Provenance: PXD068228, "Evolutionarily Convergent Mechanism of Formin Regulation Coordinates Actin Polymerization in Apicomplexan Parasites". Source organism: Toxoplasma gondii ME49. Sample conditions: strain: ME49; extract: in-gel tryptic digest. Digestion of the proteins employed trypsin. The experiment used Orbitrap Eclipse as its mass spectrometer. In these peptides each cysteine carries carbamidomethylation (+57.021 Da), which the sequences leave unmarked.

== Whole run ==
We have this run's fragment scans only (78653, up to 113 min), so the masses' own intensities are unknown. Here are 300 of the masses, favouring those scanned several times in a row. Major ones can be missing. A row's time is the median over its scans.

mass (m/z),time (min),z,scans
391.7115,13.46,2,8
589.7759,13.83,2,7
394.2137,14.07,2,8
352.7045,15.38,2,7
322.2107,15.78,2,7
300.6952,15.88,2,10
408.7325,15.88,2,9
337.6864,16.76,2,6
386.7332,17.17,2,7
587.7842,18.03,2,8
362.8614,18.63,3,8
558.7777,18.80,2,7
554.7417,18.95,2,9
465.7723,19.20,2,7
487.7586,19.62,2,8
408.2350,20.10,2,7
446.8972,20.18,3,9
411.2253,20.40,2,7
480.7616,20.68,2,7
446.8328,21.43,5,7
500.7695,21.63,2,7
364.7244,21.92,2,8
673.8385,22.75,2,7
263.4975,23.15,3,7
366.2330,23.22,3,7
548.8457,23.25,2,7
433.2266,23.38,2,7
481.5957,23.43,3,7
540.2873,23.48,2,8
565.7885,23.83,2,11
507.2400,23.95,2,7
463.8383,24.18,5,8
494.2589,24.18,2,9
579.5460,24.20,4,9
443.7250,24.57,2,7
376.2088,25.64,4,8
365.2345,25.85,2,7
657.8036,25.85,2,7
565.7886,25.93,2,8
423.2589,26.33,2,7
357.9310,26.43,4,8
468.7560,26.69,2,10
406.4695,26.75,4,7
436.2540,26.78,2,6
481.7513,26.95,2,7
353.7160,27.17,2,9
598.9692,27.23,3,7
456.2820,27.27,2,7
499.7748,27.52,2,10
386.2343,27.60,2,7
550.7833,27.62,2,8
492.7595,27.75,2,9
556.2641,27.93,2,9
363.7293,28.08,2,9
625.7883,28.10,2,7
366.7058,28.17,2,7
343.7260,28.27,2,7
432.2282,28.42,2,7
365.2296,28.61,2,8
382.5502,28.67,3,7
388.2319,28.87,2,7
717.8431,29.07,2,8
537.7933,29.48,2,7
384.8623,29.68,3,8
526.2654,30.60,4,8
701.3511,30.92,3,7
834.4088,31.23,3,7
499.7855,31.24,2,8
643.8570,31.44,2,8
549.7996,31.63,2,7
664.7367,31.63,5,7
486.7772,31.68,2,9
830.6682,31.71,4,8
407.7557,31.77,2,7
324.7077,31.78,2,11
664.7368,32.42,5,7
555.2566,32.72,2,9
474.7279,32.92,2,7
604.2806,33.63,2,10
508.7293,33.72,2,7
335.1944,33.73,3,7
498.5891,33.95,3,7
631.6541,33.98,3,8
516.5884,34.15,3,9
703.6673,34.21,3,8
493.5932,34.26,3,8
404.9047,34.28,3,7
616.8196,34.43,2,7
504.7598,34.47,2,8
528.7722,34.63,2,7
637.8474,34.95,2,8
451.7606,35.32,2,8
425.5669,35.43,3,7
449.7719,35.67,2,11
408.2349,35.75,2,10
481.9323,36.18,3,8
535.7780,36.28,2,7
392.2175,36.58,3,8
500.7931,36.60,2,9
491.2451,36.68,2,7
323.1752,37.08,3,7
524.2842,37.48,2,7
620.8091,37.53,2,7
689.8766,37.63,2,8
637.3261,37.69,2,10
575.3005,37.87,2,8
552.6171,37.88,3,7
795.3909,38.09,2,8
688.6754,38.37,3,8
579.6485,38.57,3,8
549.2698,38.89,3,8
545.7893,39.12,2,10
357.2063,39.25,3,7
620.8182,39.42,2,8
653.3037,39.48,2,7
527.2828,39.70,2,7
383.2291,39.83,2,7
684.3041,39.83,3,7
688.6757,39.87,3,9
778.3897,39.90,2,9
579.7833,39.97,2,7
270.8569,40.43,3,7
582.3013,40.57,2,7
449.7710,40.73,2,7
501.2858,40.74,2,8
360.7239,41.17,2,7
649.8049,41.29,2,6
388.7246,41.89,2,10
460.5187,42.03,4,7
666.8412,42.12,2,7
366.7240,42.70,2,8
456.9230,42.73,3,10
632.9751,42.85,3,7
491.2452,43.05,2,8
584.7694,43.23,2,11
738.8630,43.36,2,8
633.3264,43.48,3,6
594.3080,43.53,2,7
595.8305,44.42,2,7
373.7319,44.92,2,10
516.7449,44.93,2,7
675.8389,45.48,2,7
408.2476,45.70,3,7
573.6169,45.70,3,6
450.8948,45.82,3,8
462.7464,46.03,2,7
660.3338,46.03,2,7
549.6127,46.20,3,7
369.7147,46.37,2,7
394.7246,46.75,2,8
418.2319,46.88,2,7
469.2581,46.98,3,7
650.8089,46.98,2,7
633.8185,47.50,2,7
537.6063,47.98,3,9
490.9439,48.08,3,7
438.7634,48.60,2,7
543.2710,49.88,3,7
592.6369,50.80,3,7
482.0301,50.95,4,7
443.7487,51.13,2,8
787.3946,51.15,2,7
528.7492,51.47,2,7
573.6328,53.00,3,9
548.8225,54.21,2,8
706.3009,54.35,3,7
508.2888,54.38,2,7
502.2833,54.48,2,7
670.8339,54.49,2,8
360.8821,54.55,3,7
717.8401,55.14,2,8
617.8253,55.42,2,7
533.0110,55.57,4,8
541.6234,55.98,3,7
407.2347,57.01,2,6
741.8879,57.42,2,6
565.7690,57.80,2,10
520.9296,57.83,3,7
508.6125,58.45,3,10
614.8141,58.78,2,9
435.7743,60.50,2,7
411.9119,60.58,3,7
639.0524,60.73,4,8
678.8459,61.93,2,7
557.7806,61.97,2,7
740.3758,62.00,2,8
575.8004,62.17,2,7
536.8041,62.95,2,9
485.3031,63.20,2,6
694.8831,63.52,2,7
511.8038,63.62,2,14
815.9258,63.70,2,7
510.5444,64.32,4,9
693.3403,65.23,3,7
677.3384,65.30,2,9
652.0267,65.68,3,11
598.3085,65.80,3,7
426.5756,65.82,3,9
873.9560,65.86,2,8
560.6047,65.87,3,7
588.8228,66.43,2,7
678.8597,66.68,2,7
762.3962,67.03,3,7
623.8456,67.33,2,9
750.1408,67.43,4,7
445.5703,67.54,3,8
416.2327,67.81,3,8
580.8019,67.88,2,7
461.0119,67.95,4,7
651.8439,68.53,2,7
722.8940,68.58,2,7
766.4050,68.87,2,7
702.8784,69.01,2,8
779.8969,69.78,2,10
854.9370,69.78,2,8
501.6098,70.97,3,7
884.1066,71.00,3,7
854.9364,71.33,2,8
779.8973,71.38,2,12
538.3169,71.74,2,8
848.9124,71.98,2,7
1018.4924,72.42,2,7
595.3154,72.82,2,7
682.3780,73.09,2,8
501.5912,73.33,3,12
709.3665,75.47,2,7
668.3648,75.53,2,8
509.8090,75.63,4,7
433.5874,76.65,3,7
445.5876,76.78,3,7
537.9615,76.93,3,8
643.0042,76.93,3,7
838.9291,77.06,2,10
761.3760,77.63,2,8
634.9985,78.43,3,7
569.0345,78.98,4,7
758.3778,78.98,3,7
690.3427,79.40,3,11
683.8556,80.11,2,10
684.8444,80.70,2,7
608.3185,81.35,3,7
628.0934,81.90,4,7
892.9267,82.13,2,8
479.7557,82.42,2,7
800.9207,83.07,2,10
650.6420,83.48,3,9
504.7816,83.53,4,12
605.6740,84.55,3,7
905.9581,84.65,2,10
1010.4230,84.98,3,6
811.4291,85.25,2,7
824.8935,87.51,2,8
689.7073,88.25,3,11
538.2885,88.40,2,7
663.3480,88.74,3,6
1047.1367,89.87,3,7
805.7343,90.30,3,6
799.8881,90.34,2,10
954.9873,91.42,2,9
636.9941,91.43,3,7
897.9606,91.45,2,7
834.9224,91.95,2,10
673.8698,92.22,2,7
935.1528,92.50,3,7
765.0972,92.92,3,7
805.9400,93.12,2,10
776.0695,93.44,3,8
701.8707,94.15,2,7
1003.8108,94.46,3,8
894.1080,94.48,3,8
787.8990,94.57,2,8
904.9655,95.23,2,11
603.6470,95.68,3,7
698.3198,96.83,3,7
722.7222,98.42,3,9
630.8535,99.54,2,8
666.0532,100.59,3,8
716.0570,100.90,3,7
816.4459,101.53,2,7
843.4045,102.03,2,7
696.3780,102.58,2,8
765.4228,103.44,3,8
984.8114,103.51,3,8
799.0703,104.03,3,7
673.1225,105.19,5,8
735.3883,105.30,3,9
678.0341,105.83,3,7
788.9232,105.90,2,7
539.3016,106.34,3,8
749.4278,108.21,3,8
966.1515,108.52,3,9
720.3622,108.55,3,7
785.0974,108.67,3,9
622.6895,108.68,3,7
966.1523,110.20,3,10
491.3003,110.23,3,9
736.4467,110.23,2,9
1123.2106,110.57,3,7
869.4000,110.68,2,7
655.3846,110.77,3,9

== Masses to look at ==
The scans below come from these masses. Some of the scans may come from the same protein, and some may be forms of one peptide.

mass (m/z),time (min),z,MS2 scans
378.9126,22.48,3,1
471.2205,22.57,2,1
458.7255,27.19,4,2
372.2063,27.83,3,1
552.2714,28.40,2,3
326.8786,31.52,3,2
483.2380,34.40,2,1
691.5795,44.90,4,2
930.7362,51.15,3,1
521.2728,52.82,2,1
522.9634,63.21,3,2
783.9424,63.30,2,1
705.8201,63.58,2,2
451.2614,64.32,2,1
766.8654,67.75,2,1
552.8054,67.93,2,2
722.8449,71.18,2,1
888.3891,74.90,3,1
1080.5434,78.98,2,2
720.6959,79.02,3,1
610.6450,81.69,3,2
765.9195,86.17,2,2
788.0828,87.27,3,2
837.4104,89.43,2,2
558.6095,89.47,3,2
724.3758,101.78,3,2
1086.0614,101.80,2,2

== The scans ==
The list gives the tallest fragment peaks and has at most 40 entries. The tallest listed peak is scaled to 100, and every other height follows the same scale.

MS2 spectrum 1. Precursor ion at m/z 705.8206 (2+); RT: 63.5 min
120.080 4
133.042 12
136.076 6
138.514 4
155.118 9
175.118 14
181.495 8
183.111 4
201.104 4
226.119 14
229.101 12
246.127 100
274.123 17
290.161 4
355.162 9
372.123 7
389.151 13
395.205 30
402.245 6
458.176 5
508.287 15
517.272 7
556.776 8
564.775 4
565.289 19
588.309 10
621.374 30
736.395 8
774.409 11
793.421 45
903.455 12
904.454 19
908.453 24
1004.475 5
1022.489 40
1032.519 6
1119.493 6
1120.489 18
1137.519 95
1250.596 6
Peptide matches:
1) CLDNDGDLLGYR | 0.99
Peak assignments: 175.12 -> y1; 395.21 -> y3; 508.29 -> y4; 621.37 -> y5; 736.40 -> y6; 793.42 -> y7; 908.45 -> y8; 1022.49 -> y9; 1137.52 -> y10; 1250.60 -> y11; 274.12 -> b2; 389.15 -> b3; 1004.48 -> y9-H2O; 1119.49 -> y10-H2O; 1120.49 -> y10-NH3; 133.04 -> a1; 246.13 -> a2; 136.08 -> immonium Y

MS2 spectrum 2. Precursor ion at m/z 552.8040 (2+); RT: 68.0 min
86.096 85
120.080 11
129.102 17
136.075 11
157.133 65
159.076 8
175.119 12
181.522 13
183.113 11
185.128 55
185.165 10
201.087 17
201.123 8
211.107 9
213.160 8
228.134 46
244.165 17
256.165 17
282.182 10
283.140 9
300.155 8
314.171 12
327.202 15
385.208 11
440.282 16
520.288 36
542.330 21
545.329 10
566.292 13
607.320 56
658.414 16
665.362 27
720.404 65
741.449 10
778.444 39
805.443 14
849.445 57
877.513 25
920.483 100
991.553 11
Peptide matches:
1) ALAELSPFTR | 0.99
Peak assignments: 175.12 -> y1; 520.29 -> y4; 607.32 -> y5; 720.40 -> y6; 849.45 -> y7; 920.48 -> y8; 185.13 -> b2; 256.17 -> b3; 385.21 -> b4; 157.13 -> a2; 183.11 -> int. LS-H2O; 201.09 -> int. AE; 201.12 -> int. LS; 314.17 -> int. LAE; 86.10 -> immonium L/I; 120.08 -> immonium F

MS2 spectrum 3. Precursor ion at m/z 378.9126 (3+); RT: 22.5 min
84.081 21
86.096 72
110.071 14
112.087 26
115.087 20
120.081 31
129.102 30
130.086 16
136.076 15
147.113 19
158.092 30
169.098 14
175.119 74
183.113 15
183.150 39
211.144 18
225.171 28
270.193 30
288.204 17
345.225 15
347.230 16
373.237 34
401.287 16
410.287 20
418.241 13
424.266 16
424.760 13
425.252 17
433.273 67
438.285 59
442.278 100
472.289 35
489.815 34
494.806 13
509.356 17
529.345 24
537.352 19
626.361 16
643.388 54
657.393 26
Peptide matches:
1) RLPAVRPLGR | 0.99
Peak assignments: 175.12 -> y1; 345.23 -> y3; 442.28 -> y4; 433.27 -> y8++; 489.82 -> y9++; 270.19 -> b2; 438.29 -> b4; 537.35 -> b5; 347.23 -> b6++; 158.09 -> y1-NH3; 424.27 -> y4-H2O; 425.25 -> y4-NH3; 424.76 -> y8-NH3++; 410.29 -> a4; 509.36 -> a5; 373.24 -> precursor-NH3+++; 169.10 -> int. PA; 183.15 -> int. LP-CO; 211.14 -> int. LP; 86.10 -> immonium L/I; 112.09 -> immonium R-NH3

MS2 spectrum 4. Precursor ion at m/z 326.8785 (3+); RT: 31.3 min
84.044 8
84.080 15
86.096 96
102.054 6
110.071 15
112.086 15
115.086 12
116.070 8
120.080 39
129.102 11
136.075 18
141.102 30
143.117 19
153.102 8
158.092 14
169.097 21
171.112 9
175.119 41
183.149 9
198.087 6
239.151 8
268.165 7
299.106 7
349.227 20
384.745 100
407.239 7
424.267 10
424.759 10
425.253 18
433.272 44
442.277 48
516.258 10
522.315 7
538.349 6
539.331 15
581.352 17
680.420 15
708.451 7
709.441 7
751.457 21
Relative to scan 3, this peptide measures about 156.10 Da lighter. The peaks in common include that scan's y1, y4 and y8++.
Peptide matches:
1) LPAVRPLGR | 0.99
Peak assignments: 175.12 -> y1; 442.28 -> y4; 349.23 -> y6++; 384.75 -> y7++; 433.27 -> y8++; 158.09 -> y1-NH3; 424.27 -> y4-H2O; 425.25 -> y4-NH3; 581.35 -> y5-NH3; 680.42 -> y6-NH3; 751.46 -> y7-NH3; 424.76 -> y8-NH3++; 183.15 -> a2; 141.10 -> int. PA-CO; 143.12 -> int. AV-CO; 169.10 -> int. PA; 171.11 -> int. AV; 268.17 -> int. PAV; 86.10 -> immonium L/I; 112.09 -> immonium R-NH3

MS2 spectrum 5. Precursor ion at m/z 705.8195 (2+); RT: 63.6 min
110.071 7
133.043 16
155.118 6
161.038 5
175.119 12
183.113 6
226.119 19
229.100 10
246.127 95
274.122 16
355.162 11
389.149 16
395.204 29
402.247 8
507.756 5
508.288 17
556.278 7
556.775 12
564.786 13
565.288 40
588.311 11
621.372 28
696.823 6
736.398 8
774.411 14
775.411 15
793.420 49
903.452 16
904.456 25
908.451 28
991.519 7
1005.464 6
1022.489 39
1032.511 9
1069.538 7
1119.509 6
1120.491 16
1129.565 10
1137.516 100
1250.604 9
The same precursor as scan 1 and at about the same time. Recurring here: that scan's y4, y5, y6, y7, y8, y9, y10 and y11.
Peptide matches:
1) CLDNDGDLLGYR | 0.99
Peak assignments: 175.12 -> y1; 395.20 -> y3; 508.29 -> y4; 621.37 -> y5; 736.40 -> y6; 793.42 -> y7; 908.45 -> y8; 1022.49 -> y9; 1137.52 -> y10; 1250.60 -> y11; 274.12 -> b2; 389.15 -> b3; 775.41 -> y7-H2O; 1005.46 -> y9-NH3; 1119.51 -> y10-H2O; 1120.49 -> y10-NH3; 133.04 -> a1; 246.13 -> a2

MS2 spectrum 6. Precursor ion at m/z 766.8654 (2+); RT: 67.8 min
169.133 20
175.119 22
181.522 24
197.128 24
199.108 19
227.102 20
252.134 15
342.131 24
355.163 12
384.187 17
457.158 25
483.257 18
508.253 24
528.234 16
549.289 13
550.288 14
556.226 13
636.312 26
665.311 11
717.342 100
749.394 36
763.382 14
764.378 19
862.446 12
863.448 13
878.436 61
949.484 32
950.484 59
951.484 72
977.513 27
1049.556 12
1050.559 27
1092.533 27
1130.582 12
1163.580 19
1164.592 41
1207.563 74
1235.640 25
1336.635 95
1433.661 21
Peptide matches:
1) VPEDDVELQAFDR | 0.99
Peak assignments: 175.12 -> y1; 508.25 -> y4; 636.31 -> y5; 749.39 -> y6; 878.44 -> y7; 977.51 -> y8; 1092.53 -> y9; 1207.56 -> y10; 1433.66 -> y12; 717.34 -> y12++; 197.13 -> b2; 556.23 -> b5; 169.13 -> a2; 528.23 -> a5; 199.11 -> int. PE-CO; 227.10 -> int. PE; 342.13 -> int. PED; 457.16 -> int. PEDD

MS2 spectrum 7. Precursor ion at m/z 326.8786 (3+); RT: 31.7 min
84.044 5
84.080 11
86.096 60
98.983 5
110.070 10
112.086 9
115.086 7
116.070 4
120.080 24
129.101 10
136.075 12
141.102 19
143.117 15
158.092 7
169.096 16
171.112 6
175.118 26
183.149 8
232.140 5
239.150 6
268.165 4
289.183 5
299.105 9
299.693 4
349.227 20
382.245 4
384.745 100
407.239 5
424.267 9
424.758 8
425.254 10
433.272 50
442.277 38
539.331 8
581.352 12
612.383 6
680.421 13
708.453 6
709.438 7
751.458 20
Same precursor as scan 4 and at about the same time. The peaks in common include that scan's y1, y4, y6++, y7++ and y8++.
Peptide matches:
1) LPAVRPLGR | 0.99
Peak assignments: 175.12 -> y1; 232.14 -> y2; 442.28 -> y4; 299.69 -> y5++; 349.23 -> y6++; 384.75 -> y7++; 433.27 -> y8++; 289.18 -> y8+++; 158.09 -> y1-NH3; 424.27 -> y4-H2O; 425.25 -> y4-NH3; 581.35 -> y5-NH3; 680.42 -> y6-NH3; 751.46 -> y7-NH3; 424.76 -> y8-NH3++; 183.15 -> a2; 141.10 -> int. PA-CO; 143.12 -> int. AV-CO; 169.10 -> int. PA; 171.11 -> int. AV; 268.17 -> int. PAV; 86.10 -> immonium L/I; 112.09 -> immonium R-NH3

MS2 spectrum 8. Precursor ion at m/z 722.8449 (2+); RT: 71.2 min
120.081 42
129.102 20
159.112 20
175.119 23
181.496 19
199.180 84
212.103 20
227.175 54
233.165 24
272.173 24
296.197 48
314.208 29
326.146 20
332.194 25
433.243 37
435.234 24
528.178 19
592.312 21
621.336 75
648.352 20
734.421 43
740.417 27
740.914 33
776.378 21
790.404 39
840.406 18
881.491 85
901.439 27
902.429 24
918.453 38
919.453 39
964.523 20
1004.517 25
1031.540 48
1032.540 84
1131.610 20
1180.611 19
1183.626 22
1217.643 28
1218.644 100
Peptide matches:
1) EADTM[+15.9949]FLSVYPR | 0.99
Peak assignments: 175.12 -> y1; 272.17 -> y2; 435.23 -> y3; 621.34 -> y5; 734.42 -> y6; 881.49 -> y7; 964.52 -> y8-CH4SO; 120.08 -> immonium F

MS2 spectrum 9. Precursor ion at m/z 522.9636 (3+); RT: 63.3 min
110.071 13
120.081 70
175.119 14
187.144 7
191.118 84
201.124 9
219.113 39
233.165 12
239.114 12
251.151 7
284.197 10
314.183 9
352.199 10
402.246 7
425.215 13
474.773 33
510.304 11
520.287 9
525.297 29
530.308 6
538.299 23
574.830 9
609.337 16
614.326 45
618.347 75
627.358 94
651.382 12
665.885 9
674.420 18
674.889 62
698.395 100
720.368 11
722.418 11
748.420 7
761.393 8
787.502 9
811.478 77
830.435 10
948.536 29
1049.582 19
Peptide matches:
1) AFISVTHLAPQVQR | 0.99
Peak assignments: 175.12 -> y1; 402.25 -> y3; 530.31 -> y4; 627.36 -> y5; 314.18 -> y5++; 698.40 -> y6; 811.48 -> y7; 948.54 -> y8; 474.77 -> y8++; 1049.58 -> y9; 525.30 -> y9++; 574.83 -> y10++; 618.35 -> y11++; 674.89 -> y12++; 748.42 -> y13++; 219.11 -> b2; 609.34 -> y11-H2O++; 665.89 -> y12-H2O++; 191.12 -> a2; 201.12 -> int. IS; 239.11 -> int. TH; 251.15 -> int. HL; 352.20 -> int. THL; 425.22 -> int. SVTH; 110.07 -> immonium H; 120.08 -> immonium F

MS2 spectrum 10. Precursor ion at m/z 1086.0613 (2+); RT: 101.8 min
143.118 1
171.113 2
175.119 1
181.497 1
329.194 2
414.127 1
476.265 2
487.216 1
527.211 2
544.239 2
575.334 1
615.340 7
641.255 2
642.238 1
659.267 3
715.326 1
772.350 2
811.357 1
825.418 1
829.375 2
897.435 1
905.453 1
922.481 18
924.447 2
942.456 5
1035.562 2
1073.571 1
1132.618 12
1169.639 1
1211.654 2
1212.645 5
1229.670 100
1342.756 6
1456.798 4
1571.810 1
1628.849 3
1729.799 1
Peptide matches:
1) AVLDGSGDNLPPLPSYVFGPR | 0.99
Peak assignments: 175.12 -> y1; 329.19 -> y3; 476.27 -> y4; 575.33 -> y5; 825.42 -> y7; 922.48 -> y8; 1035.56 -> y9; 1132.62 -> y10; 1229.67 -> y11; 615.34 -> y11++; 1342.76 -> y12; 1456.80 -> y13; 1571.81 -> y14; 1628.85 -> y15; 171.11 -> b2; 715.33 -> b8; 829.38 -> b9; 942.46 -> b10; 905.45 -> y8-NH3; 1211.65 -> y11-H2O; 1212.65 -> y11-NH3; 811.36 -> b9-H2O; 924.45 -> b10-H2O; 143.12 -> a2

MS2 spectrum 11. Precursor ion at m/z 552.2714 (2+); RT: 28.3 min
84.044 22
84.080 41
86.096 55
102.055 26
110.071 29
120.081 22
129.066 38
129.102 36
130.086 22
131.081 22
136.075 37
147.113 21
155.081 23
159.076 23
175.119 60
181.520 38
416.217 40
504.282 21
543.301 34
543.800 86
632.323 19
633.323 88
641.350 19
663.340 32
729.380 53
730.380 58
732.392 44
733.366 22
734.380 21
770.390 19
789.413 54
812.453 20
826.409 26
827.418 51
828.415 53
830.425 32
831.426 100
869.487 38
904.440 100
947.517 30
Peptide matches:
1) AGADGVESELR | 0.99
Peak assignments: 175.12 -> y1; 504.28 -> y4; 633.32 -> y5; 732.39 -> y6; 789.41 -> y7; 904.44 -> y8; 129.07 -> b2; 84.04 -> immonium E-H2O; 86.10 -> immonium L/I; 102.06 -> immonium E

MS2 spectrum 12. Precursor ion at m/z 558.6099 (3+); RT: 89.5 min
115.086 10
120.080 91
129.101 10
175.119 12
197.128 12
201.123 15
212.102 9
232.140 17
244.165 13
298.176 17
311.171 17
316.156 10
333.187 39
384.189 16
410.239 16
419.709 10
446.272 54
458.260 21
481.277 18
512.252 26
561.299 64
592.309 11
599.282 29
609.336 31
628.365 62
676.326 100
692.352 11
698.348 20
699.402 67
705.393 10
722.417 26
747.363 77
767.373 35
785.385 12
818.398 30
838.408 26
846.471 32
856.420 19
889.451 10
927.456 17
Peptide matches:
1) SPLWDVSAAADDLTGR | 0.99
Peak assignments: 175.12 -> y1; 232.14 -> y2; 333.19 -> y3; 446.27 -> y4; 561.30 -> y5; 676.33 -> y6; 747.36 -> y7; 818.40 -> y8; 298.18 -> b3; 599.28 -> b5; 698.35 -> b6; 785.39 -> b7; 856.42 -> b8; 927.46 -> b9; 767.37 -> b7-H2O; 838.41 -> b8-H2O; 512.25 -> int. PLWD

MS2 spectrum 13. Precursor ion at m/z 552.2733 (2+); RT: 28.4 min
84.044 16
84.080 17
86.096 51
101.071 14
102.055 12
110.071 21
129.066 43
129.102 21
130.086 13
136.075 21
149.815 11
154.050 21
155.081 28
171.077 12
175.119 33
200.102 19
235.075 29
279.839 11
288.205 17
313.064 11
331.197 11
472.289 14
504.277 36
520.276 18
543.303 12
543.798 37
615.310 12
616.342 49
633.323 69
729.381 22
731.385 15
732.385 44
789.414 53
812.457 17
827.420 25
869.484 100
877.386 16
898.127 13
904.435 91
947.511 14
Same precursor as scan 11 and at about the same time. The peaks in common include that scan's b2, y1, y4, y5, y6, y7 and y8.
Peptide matches:
1) AGADGVESELR | 0.99
Peak assignments: 175.12 -> y1; 288.21 -> y2; 504.28 -> y4; 633.32 -> y5; 732.39 -> y6; 789.41 -> y7; 904.44 -> y8; 129.07 -> b2; 200.10 -> b3; 615.31 -> y5-H2O; 101.07 -> a2; 84.04 -> immonium E-H2O; 86.10 -> immonium L/I; 102.06 -> immonium E

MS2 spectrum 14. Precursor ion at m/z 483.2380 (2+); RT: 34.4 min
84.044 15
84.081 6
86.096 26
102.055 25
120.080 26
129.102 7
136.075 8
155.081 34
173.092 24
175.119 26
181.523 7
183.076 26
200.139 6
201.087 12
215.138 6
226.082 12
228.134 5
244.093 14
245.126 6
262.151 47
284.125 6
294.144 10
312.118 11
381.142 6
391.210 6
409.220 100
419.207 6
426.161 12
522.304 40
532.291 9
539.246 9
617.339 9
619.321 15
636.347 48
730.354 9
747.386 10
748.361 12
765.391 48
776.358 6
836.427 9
Peptide matches:
1) EAENIFSR | 0.99
Peak assignments: 175.12 -> y1; 262.15 -> y2; 409.22 -> y3; 522.30 -> y4; 636.35 -> y5; 765.39 -> y6; 836.43 -> y7; 201.09 -> b2; 245.13 -> y2-NH3; 391.21 -> y3-H2O; 619.32 -> y5-NH3; 747.39 -> y6-H2O; 748.36 -> y6-NH3; 183.08 -> b2-H2O; 312.12 -> b3-H2O; 426.16 -> b4-H2O; 539.25 -> b5-H2O; 102.06 -> a1; 173.09 -> a2; 200.14 -> int. NI-CO; 226.08 -> int. EN-H2O; 228.13 -> int. NI; 244.09 -> int. EN; 84.04 -> immonium E-H2O; 86.10 -> immonium L/I; 120.08 -> immonium F

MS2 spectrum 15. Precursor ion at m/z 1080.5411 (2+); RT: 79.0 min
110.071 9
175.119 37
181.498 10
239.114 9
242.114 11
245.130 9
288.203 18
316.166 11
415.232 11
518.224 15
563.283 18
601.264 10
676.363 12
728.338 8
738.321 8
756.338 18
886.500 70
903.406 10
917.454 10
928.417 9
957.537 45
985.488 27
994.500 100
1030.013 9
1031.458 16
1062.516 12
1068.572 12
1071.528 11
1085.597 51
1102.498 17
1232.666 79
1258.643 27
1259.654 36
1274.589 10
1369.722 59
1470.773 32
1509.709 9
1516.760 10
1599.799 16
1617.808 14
Peptide matches:
1) TAPGSFETHFQAPILSSVDR | 0.99
Peak assignments: 175.12 -> y1; 563.28 -> y5; 676.36 -> y6; 886.50 -> y8; 957.54 -> y9; 1085.60 -> y10; 1232.67 -> y11; 1369.72 -> y12; 1470.77 -> y13; 917.45 -> y16++; 994.50 -> y18++; 1030.01 -> y19++; 928.42 -> b9; 1274.59 -> b12; 1068.57 -> y10-NH3; 985.49 -> y18-H2O++; 1071.53 -> precursor-H2O++; 239.11 -> int. TH; 242.11 -> int. PGS; 518.22 -> int. PGSFE; 110.07 -> immonium H

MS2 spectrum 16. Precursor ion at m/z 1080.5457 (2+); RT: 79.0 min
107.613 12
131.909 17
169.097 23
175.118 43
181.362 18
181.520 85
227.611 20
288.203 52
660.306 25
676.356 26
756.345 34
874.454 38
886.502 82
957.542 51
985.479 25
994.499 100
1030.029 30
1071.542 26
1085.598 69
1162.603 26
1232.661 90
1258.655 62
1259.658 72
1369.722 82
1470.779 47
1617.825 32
The same precursor as scan 15 and at about the same time. Recurring here: that scan's y8, y9, y10, y11, y12, y13, y18++ and y19++.
Peptide matches:
1) TAPGSFETHFQAPILSSVDR | 0.99
Peak assignments: 175.12 -> y1; 676.36 -> y6; 886.50 -> y8; 957.54 -> y9; 1085.60 -> y10; 1232.66 -> y11; 1369.72 -> y12; 1470.78 -> y13; 994.50 -> y18++; 1030.03 -> y19++; 985.48 -> y18-H2O++; 1071.54 -> precursor-H2O++; 169.10 -> int. AP

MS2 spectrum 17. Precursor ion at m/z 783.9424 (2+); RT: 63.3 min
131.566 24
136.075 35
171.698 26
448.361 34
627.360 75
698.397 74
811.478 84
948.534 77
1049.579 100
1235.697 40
The same neutral mass as scan 9, at another charge and at about the same time. The peaks in common include that scan's y5, y6, y7, y8 and y9.
Peptide matches:
1) AFISVTHLAPQVQR | 0.90
Peak assignments: 627.36 -> y5; 698.40 -> y6; 811.48 -> y7; 948.53 -> y8; 1049.58 -> y9; 1235.70 -> y11

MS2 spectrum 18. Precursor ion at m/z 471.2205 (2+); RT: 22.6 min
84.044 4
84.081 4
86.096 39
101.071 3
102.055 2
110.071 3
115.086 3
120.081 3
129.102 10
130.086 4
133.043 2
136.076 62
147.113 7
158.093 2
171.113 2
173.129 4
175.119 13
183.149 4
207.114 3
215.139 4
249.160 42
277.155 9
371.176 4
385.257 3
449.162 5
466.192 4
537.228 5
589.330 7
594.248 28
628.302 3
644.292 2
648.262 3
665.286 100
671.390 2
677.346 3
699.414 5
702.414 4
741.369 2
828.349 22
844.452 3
Peptide matches:
1) LYAGACMR | 0.99
Peak assignments: 175.12 -> y1; 466.19 -> y3; 537.23 -> y4; 594.25 -> y5; 665.29 -> y6; 828.35 -> y7; 277.16 -> b2; 158.09 -> y1-NH3; 449.16 -> y3-NH3; 648.26 -> y6-NH3; 249.16 -> a2; 86.10 -> immonium L/I; 133.04 -> immonium C(cam); 136.08 -> immonium Y

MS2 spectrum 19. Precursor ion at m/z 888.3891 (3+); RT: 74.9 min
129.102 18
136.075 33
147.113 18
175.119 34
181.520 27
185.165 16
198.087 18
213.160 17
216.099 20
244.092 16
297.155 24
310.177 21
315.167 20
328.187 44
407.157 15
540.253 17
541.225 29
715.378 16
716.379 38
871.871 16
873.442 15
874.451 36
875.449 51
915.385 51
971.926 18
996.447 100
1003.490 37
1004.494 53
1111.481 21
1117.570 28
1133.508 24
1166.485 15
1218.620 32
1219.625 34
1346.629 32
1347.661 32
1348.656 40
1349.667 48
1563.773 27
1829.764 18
Peptide matches:
1) QSVQDYISSCFTNHPETCAGAYK | 0.90
Peak assignments: 147.11 -> y1; 310.18 -> y2; 996.45 -> y9; 1133.51 -> y10; 871.87 -> y15++; 1829.76 -> y16; 915.39 -> y16++; 971.93 -> y17++; 216.10 -> b2; 315.17 -> b3; 129.10 -> y1-H2O; 1166.49 -> y20-NH3++; 198.09 -> b2-H2O; 297.16 -> b3-H2O; 541.23 -> b5-NH3; 407.16 -> int. QDY; 136.08 -> immonium Y

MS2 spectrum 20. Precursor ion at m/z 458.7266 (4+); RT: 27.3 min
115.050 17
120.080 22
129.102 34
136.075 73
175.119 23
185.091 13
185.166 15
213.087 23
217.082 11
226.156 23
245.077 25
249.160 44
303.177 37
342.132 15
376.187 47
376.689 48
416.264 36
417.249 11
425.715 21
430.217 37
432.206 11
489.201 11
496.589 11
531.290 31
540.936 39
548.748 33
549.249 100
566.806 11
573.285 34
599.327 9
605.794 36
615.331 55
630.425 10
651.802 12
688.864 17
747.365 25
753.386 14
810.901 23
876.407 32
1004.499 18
Peptide matches:
1) GGPDEFPKKESEDLQR | 0.99
Peak assignments: 175.12 -> y1; 303.18 -> y2; 416.26 -> y3; 531.29 -> y4; 747.37 -> y6; 876.41 -> y7; 1004.50 -> y8; 566.81 -> y9++; 615.33 -> y10++; 688.86 -> y11++; 753.39 -> y12++; 810.90 -> y13++; 540.94 -> y13+++; 573.29 -> y14+++; 430.22 -> y14++++; 115.05 -> b2; 342.13 -> int. PDE; 489.20 -> int. PDEF; 120.08 -> immonium F

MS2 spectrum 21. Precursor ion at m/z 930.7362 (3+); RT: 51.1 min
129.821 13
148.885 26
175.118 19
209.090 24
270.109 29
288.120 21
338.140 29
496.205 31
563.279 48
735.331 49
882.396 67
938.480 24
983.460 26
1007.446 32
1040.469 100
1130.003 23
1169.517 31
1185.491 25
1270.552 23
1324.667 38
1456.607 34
Peptide matches:
1) EPEGTPADHEGTLGETEGTFGDTEGTR | 0.90
Peak assignments: 175.12 -> y1; 563.28 -> y5; 735.33 -> y7; 882.40 -> y8; 983.46 -> y9; 1040.47 -> y10; 1169.52 -> y11; 1270.55 -> y12; 1456.61 -> y14; 1130.00 -> y22-H2O++; 209.09 -> b2-H2O; 338.14 -> b3-H2O; 496.21 -> b5-H2O; 270.11 -> int. EGT-H2O; 288.12 -> int. EGT

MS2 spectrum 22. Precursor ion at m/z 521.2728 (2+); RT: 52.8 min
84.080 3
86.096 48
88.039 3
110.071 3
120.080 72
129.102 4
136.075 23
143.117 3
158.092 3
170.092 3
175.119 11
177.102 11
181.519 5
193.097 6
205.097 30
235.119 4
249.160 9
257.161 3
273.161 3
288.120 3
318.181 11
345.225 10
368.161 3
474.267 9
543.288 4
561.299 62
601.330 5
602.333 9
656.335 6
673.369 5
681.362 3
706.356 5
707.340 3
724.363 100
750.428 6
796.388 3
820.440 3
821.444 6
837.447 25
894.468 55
Peptide matches:
1) FGLYSEAVR | 0.99
Peak assignments: 175.12 -> y1; 345.23 -> y3; 474.27 -> y4; 561.30 -> y5; 724.36 -> y6; 837.45 -> y7; 894.47 -> y8; 205.10 -> b2; 318.18 -> b3; 158.09 -> y1-NH3; 257.16 -> y2-NH3; 543.29 -> y5-H2O; 706.36 -> y6-H2O; 707.34 -> y6-NH3; 177.10 -> a2; 288.12 -> int. SEA; 86.10 -> immonium L/I; 120.08 -> immonium F; 136.08 -> immonium Y

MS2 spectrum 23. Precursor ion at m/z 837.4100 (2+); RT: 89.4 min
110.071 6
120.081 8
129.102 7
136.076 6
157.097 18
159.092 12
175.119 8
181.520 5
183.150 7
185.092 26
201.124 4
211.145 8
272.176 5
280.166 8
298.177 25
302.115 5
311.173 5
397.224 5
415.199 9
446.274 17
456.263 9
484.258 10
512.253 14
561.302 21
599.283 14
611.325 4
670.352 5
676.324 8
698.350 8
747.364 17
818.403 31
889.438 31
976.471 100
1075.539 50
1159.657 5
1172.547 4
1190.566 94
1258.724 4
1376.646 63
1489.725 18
Same neutral mass as scan 12, at another charge and at about the same time. Recurring here: scan 12's b5, b6, y1, y4, y5, y6, y7 and y8.
Peptide matches:
1) SPLWDVSAAADDLTGR | 0.99
Peak assignments: 175.12 -> y1; 446.27 -> y4; 561.30 -> y5; 676.32 -> y6; 747.36 -> y7; 818.40 -> y8; 889.44 -> y9; 976.47 -> y10; 1075.54 -> y11; 1190.57 -> y12; 1376.65 -> y13; 1489.73 -> y14; 185.09 -> b2; 298.18 -> b3; 484.26 -> b4; 599.28 -> b5; 698.35 -> b6; 1172.55 -> y12-H2O; 280.17 -> b3-H2O; 157.10 -> a2; 456.26 -> a4; 670.35 -> a6; 183.15 -> int. PL-CO; 211.15 -> int. PL; 302.12 -> int. WD; 397.22 -> int. PLW; 415.20 -> int. LWD; 512.25 -> int. PLWD; 159.09 -> immonium W

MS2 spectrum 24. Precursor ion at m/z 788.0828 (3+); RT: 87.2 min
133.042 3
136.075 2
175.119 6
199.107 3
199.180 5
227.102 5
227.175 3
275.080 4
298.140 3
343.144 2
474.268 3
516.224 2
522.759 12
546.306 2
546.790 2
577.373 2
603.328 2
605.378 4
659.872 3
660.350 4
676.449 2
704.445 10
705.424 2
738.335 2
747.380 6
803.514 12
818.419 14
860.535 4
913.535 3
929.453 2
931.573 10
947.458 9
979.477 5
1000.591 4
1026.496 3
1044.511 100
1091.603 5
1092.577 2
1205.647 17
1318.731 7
Peptide matches:
1) LLLQHVVGACNIPEASWAIDR | 0.99
Peak assignments: 175.12 -> y1; 474.27 -> y4; 660.35 -> y5; 747.38 -> y6; 818.42 -> y7; 947.46 -> y8; 1044.51 -> y9; 522.76 -> y9++; 227.18 -> b2; 605.38 -> b5; 704.45 -> b6; 803.51 -> b7; 860.54 -> b8; 931.57 -> b9; 1091.60 -> b10; 546.31 -> b10++; 1205.65 -> b11; 603.33 -> b11++; 1318.73 -> b12; 659.87 -> b12++; 929.45 -> y8-H2O; 1026.50 -> y9-H2O; 199.18 -> a2; 676.45 -> a6; 199.11 -> int. PE-CO; 227.10 -> int. PE; 275.08 -> int. CN; 298.14 -> int. PEA; 133.04 -> immonium C(cam)

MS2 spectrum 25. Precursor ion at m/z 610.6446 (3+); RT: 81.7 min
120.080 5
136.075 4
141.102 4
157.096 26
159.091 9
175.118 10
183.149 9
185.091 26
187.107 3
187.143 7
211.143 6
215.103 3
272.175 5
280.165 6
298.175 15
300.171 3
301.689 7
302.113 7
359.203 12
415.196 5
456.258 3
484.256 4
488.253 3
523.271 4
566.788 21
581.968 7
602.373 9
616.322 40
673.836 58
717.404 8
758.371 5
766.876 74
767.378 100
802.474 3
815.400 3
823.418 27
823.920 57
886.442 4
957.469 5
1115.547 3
Compared with scan 12, this peptide measures about 156.10 Da heavier. Recurring here: that scan's b3 and y1. Moved by the same mass: that scan's y4 to 602.37 (y5 here), y5 to 717.40 (y6 here).
Peptide matches:
1) SPLWDVSAAADDLTGRR | 0.99
Peak assignments: 175.12 -> y1; 602.37 -> y5; 301.69 -> y5++; 717.40 -> y6; 359.20 -> y6++; 523.27 -> y10++; 566.79 -> y11++; 616.32 -> y12++; 673.84 -> y13++; 766.88 -> y14++; 823.42 -> y15++; 185.09 -> b2; 298.18 -> b3; 484.26 -> b4; 815.40 -> y7-NH3; 886.44 -> y8-NH3; 957.47 -> y9-NH3; 1115.55 -> y11-NH3; 280.17 -> b3-H2O; 767.38 -> b7-H2O; 157.10 -> a2; 456.26 -> a4; 183.15 -> int. PL-CO; 187.11 -> int. VS; 211.14 -> int. PL; 215.10 -> int. DV; 272.18 -> int. LW-CO; 300.17 -> int. LW; 302.11 -> int. WD; 415.20 -> int. LWD; 159.09 -> immonium W

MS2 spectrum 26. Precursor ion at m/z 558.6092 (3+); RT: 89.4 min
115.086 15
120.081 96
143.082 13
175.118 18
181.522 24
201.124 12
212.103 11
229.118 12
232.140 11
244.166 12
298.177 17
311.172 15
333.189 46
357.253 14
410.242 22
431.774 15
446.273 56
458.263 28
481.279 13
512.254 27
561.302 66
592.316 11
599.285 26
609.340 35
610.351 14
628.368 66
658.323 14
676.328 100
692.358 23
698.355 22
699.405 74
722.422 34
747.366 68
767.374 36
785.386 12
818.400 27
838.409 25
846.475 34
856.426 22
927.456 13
The same neutral mass as scan 23, in a different charge state and at about the same time. Recurring here: scan 23's b5, b6, y1, y4, y5, y6, y7 and y8.
Peptide matches:
1) SPLWDVSAAADDLTGR | 0.99
Peak assignments: 175.12 -> y1; 232.14 -> y2; 333.19 -> y3; 446.27 -> y4; 561.30 -> y5; 676.33 -> y6; 747.37 -> y7; 818.40 -> y8; 298.18 -> b3; 599.29 -> b5; 698.36 -> b6; 785.39 -> b7; 856.43 -> b8; 927.46 -> b9; 658.32 -> y6-H2O; 767.37 -> b7-H2O; 838.41 -> b8-H2O; 115.09 -> int. AA-CO; 143.08 -> int. AA; 201.12 -> int. DL-CO; 229.12 -> int. DL; 512.25 -> int. PLWD

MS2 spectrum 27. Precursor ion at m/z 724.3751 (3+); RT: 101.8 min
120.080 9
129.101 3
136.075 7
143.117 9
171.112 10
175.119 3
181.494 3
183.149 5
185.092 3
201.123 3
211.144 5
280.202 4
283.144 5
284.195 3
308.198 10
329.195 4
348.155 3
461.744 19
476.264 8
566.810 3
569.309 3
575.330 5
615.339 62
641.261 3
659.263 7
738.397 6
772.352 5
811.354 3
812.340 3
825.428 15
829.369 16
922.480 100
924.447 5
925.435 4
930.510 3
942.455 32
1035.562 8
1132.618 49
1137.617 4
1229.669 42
The same neutral mass as scan 10, at another charge and at about the same time. The peaks in common include scan 10's y4, y5, y7, y8, y9, y10, y11 and y11++.
Peptide matches:
1) AVLDGSGDNLPPLPSYVFGPR | 0.99
Peak assignments: 175.12 -> y1; 329.20 -> y3; 476.26 -> y4; 575.33 -> y5; 738.40 -> y6; 825.43 -> y7; 922.48 -> y8; 461.74 -> y8++; 1035.56 -> y9; 1132.62 -> y10; 566.81 -> y10++; 1229.67 -> y11; 615.34 -> y11++; 171.11 -> b2; 284.20 -> b3; 829.37 -> b9; 942.46 -> b10; 811.35 -> b9-H2O; 812.34 -> b9-NH3; 924.45 -> b10-H2O; 925.44 -> b10-NH3; 143.12 -> a2; 183.15 -> int. LP-CO; 185.09 -> int. PS; 211.14 -> int. LP; 308.20 -> int. LPP; 348.16 -> int. PSY; 120.08 -> immonium F; 136.08 -> immonium Y

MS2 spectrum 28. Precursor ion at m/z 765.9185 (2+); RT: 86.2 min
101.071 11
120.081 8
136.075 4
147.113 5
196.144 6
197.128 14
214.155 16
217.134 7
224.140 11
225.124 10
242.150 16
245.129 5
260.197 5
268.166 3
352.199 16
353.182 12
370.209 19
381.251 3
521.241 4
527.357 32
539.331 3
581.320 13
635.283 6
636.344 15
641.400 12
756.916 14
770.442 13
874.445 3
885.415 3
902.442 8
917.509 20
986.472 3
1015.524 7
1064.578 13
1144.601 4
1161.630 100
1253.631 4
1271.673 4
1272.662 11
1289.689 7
Peptide matches:
1) QLQPFFENPGLIK | 0.99
Peak assignments: 147.11 -> y1; 260.20 -> y2; 527.36 -> y5; 641.40 -> y6; 770.44 -> y7; 917.51 -> y8; 1064.58 -> y9; 1161.63 -> y10; 581.32 -> y10++; 1289.69 -> y11; 242.15 -> b2; 370.21 -> b3; 1144.60 -> y10-NH3; 1271.67 -> y11-H2O; 1272.66 -> y11-NH3; 636.34 -> y11-H2O++; 224.14 -> b2-H2O; 225.12 -> b2-NH3; 352.20 -> b3-H2O; 353.18 -> b3-NH3; 986.47 -> b8-H2O; 1253.63 -> b11-H2O; 101.07 -> a1; 214.16 -> a2; 756.92 -> precursor-H2O++; 217.13 -> int. PF-CO; 245.13 -> int. PF; 268.17 -> int. PGL; 381.25 -> int. PGLI; 521.24 -> int. PFFE; 635.28 -> int. PFFEN; 120.08 -> immonium F

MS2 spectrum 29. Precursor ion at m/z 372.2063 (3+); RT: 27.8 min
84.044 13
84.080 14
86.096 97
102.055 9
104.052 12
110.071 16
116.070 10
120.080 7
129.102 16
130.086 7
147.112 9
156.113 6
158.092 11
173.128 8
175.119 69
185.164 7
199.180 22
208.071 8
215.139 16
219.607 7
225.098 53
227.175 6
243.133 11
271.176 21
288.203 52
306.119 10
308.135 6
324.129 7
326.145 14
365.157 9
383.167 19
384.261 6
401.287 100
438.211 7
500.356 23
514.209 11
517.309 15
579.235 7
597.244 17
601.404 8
Peptide matches:
1) SHTGMTVIIR | 0.99
Peak assignments: 175.12 -> y1; 288.20 -> y2; 401.29 -> y3; 500.36 -> y4; 601.40 -> y5; 225.10 -> b2; 326.15 -> b3; 383.17 -> b4; 514.21 -> b5; 308.14 -> b6++; 158.09 -> y1-NH3; 271.18 -> y2-NH3; 384.26 -> y3-NH3; 365.16 -> b4-H2O; 597.24 -> b6-H2O; 199.18 -> int. II-CO; 227.18 -> int. II; 86.10 -> immonium L/I; 104.05 -> immonium M; 110.07 -> immonium H

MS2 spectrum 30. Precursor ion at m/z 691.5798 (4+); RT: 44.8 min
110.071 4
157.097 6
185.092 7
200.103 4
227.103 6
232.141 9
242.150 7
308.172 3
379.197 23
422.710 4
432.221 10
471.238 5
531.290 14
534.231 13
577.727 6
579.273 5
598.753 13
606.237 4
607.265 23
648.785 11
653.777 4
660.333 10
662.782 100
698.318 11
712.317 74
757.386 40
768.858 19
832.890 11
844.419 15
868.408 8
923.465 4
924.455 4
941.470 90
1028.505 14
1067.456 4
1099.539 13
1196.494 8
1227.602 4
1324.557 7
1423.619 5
Peptide matches:
1) LGHCRPCADEQVLQASPSPEVAEGR | 0.99
Peak assignments: 232.14 -> y2; 432.22 -> y4; 531.29 -> y5; 660.33 -> y6; 757.39 -> y7; 379.20 -> y7++; 844.42 -> y8; 422.71 -> y8++; 941.47 -> y9; 471.24 -> y9++; 1028.51 -> y10; 1099.54 -> y11; 1227.60 -> y12; 308.17 -> b3; 1067.46 -> b9; 534.23 -> b9++; 1196.49 -> b10; 598.75 -> b10++; 1324.56 -> b11; 662.78 -> b11++; 1423.62 -> b12; 712.32 -> b12++; 768.86 -> b13++; 832.89 -> b14++; 868.41 -> b15++; 579.27 -> b15+++; 923.47 -> y9-H2O; 653.78 -> b11-H2O++; 157.10 -> int. SP-CO; 185.09 -> int. SP; 200.10 -> int. QA; 227.10 -> int. PE; 242.15 -> int. LQ; 110.07 -> immonium H

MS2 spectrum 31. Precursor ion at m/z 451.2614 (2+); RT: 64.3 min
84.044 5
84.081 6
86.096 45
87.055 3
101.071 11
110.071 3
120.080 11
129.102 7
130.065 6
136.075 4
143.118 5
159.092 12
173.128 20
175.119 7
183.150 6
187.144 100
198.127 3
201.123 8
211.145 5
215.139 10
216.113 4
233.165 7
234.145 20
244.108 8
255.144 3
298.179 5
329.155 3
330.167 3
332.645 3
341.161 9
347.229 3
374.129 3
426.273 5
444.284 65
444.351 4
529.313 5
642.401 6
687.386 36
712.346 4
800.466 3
Peptide matches:
1) TLGWPLSK | 0.99
Peak assignments: 234.15 -> y2; 347.23 -> y3; 444.28 -> y4; 687.39 -> y6; 800.47 -> y7; 215.14 -> b2; 129.10 -> y1-H2O; 426.27 -> y4-H2O; 187.14 -> a2; 173.13 -> int. LS-CO; 183.15 -> int. PL-CO; 201.12 -> int. LS; 211.15 -> int. PL; 216.11 -> int. GW-CO; 244.11 -> int. GW; 298.18 -> int. PLS; 341.16 -> int. GWP; 84.08 -> immonium K-NH3; 86.10 -> immonium L/I; 159.09 -> immonium W

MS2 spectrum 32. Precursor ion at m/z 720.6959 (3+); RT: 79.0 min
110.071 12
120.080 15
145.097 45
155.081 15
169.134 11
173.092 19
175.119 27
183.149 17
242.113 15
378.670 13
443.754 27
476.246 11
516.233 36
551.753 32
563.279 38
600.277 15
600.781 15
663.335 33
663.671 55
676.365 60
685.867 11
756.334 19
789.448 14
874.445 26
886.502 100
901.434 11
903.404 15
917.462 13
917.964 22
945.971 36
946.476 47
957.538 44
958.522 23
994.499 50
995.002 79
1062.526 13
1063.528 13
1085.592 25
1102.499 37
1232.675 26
The same neutral mass as scan 15, at another charge and at about the same time. Recurring here: scan 15's y5, y6, y8, y9, y10, y11, y16++ and y18++.
Peptide matches:
1) TAPGSFETHFQAPILSSVDR | 0.99
Peak assignments: 175.12 -> y1; 476.25 -> y4; 563.28 -> y5; 676.37 -> y6; 789.45 -> y7; 886.50 -> y8; 443.75 -> y8++; 957.54 -> y9; 1085.59 -> y10; 1232.68 -> y11; 917.46 -> y16++; 945.97 -> y17++; 994.50 -> y18++; 663.34 -> y18+++; 173.09 -> b2; 155.08 -> b2-H2O; 145.10 -> a2; 242.11 -> int. PGS; 110.07 -> immonium H; 120.08 -> immonium F; 663.67 -> y18+++ M+1; 917.96 -> y16++ M+1; 946.48 -> y17++ M+1; 995.00 -> y18++ M+1

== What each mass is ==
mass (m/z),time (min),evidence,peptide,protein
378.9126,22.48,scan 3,RLPAVRPLGR,Transmembrane protein (S8GTD8)
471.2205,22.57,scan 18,LYAGACMR,Transmembrane protein (S8GTD8)
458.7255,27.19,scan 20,GGPDEFPKKESEDLQR,Transmembrane protein (S8GTD8)
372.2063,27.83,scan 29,SHTGMTVIIR,Transmembrane protein (S8GTD8)
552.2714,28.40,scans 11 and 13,AGADGVESELR,Transmembrane protein (S8GTD8)
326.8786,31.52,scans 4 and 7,LPAVRPLGR,Transmembrane protein (S8GTD8)
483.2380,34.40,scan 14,EAENIFSR,Transmembrane protein (S8GTD8)
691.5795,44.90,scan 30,LGHCRPCADEQVLQASPSPEVAEGR,Transmembrane protein (S8GTD8)
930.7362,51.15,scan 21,EPEGTPADHEGTLGETEGTFGDTEGTR,Transmembrane protein (S8GTD8)
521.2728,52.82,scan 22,FGLYSEAVR,Transmembrane protein (S8GTD8)
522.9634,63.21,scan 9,AFISVTHLAPQVQR,Transmembrane protein (S8GTD8)
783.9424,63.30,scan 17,AFISVTHLAPQVQR,Transmembrane protein (S8GTD8)
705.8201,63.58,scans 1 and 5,CLDNDGDLLGYR,Transmembrane protein (S8GTD8)
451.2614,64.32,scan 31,TLGWPLSK,Transmembrane protein (S8GTD8)
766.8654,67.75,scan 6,VPEDDVELQAFDR,Transmembrane protein (S8GTD8)
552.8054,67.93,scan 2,ALAELSPFTR,Transmembrane protein (S8GTD8)
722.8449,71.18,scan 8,EADTM[+15.9949]FLSVYPR,Transmembrane protein (S8GTD8)
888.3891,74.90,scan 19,QSVQDYISSCFTNHPETCAGAYK,Transmembrane protein (S8GTD8)
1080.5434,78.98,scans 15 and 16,TAPGSFETHFQAPILSSVDR,Transmembrane protein (S8GTD8)
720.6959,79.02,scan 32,TAPGSFETHFQAPILSSVDR,Transmembrane protein (S8GTD8)
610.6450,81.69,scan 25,SPLWDVSAAADDLTGRR,Transmembrane protein (S8GTD8)
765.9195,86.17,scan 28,QLQPFFENPGLIK,Transmembrane protein (S8GTD8)
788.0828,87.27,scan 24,LLLQHVVGACNIPEASWAIDR,Transmembrane protein (S8GTD8)
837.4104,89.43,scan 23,SPLWDVSAAADDLTGR,Transmembrane protein (S8GTD8)
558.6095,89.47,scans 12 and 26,SPLWDVSAAADDLTGR,Transmembrane protein (S8GTD8)
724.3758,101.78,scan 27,AVLDGSGDNLPPLPSYVFGPR,Transmembrane protein (S8GTD8)
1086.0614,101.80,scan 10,AVLDGSGDNLPPLPSYVFGPR,Transmembrane protein (S8GTD8)

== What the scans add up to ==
- Scans 1, 2, 3, 4, 5, 6, 7, 8, 9, 10, 11, 12, 13, 14, 15, 16, 17, 18, 19, 20, 21, 22, 23, 24, 25, 26, 27, 28, 29, 30, 31 and 32: 23 peptides of Transmembrane protein (TGME49_253370, S8GTD8). These scans cover residues 620-637, 674-685, 704-713, 720-733, 759-767, 775-799, 878-885, 891-903, 933-975, 1026-1063, 1094-1113, 1122-1165, 1212-1249 and 1252-1267 of its 1981 residues.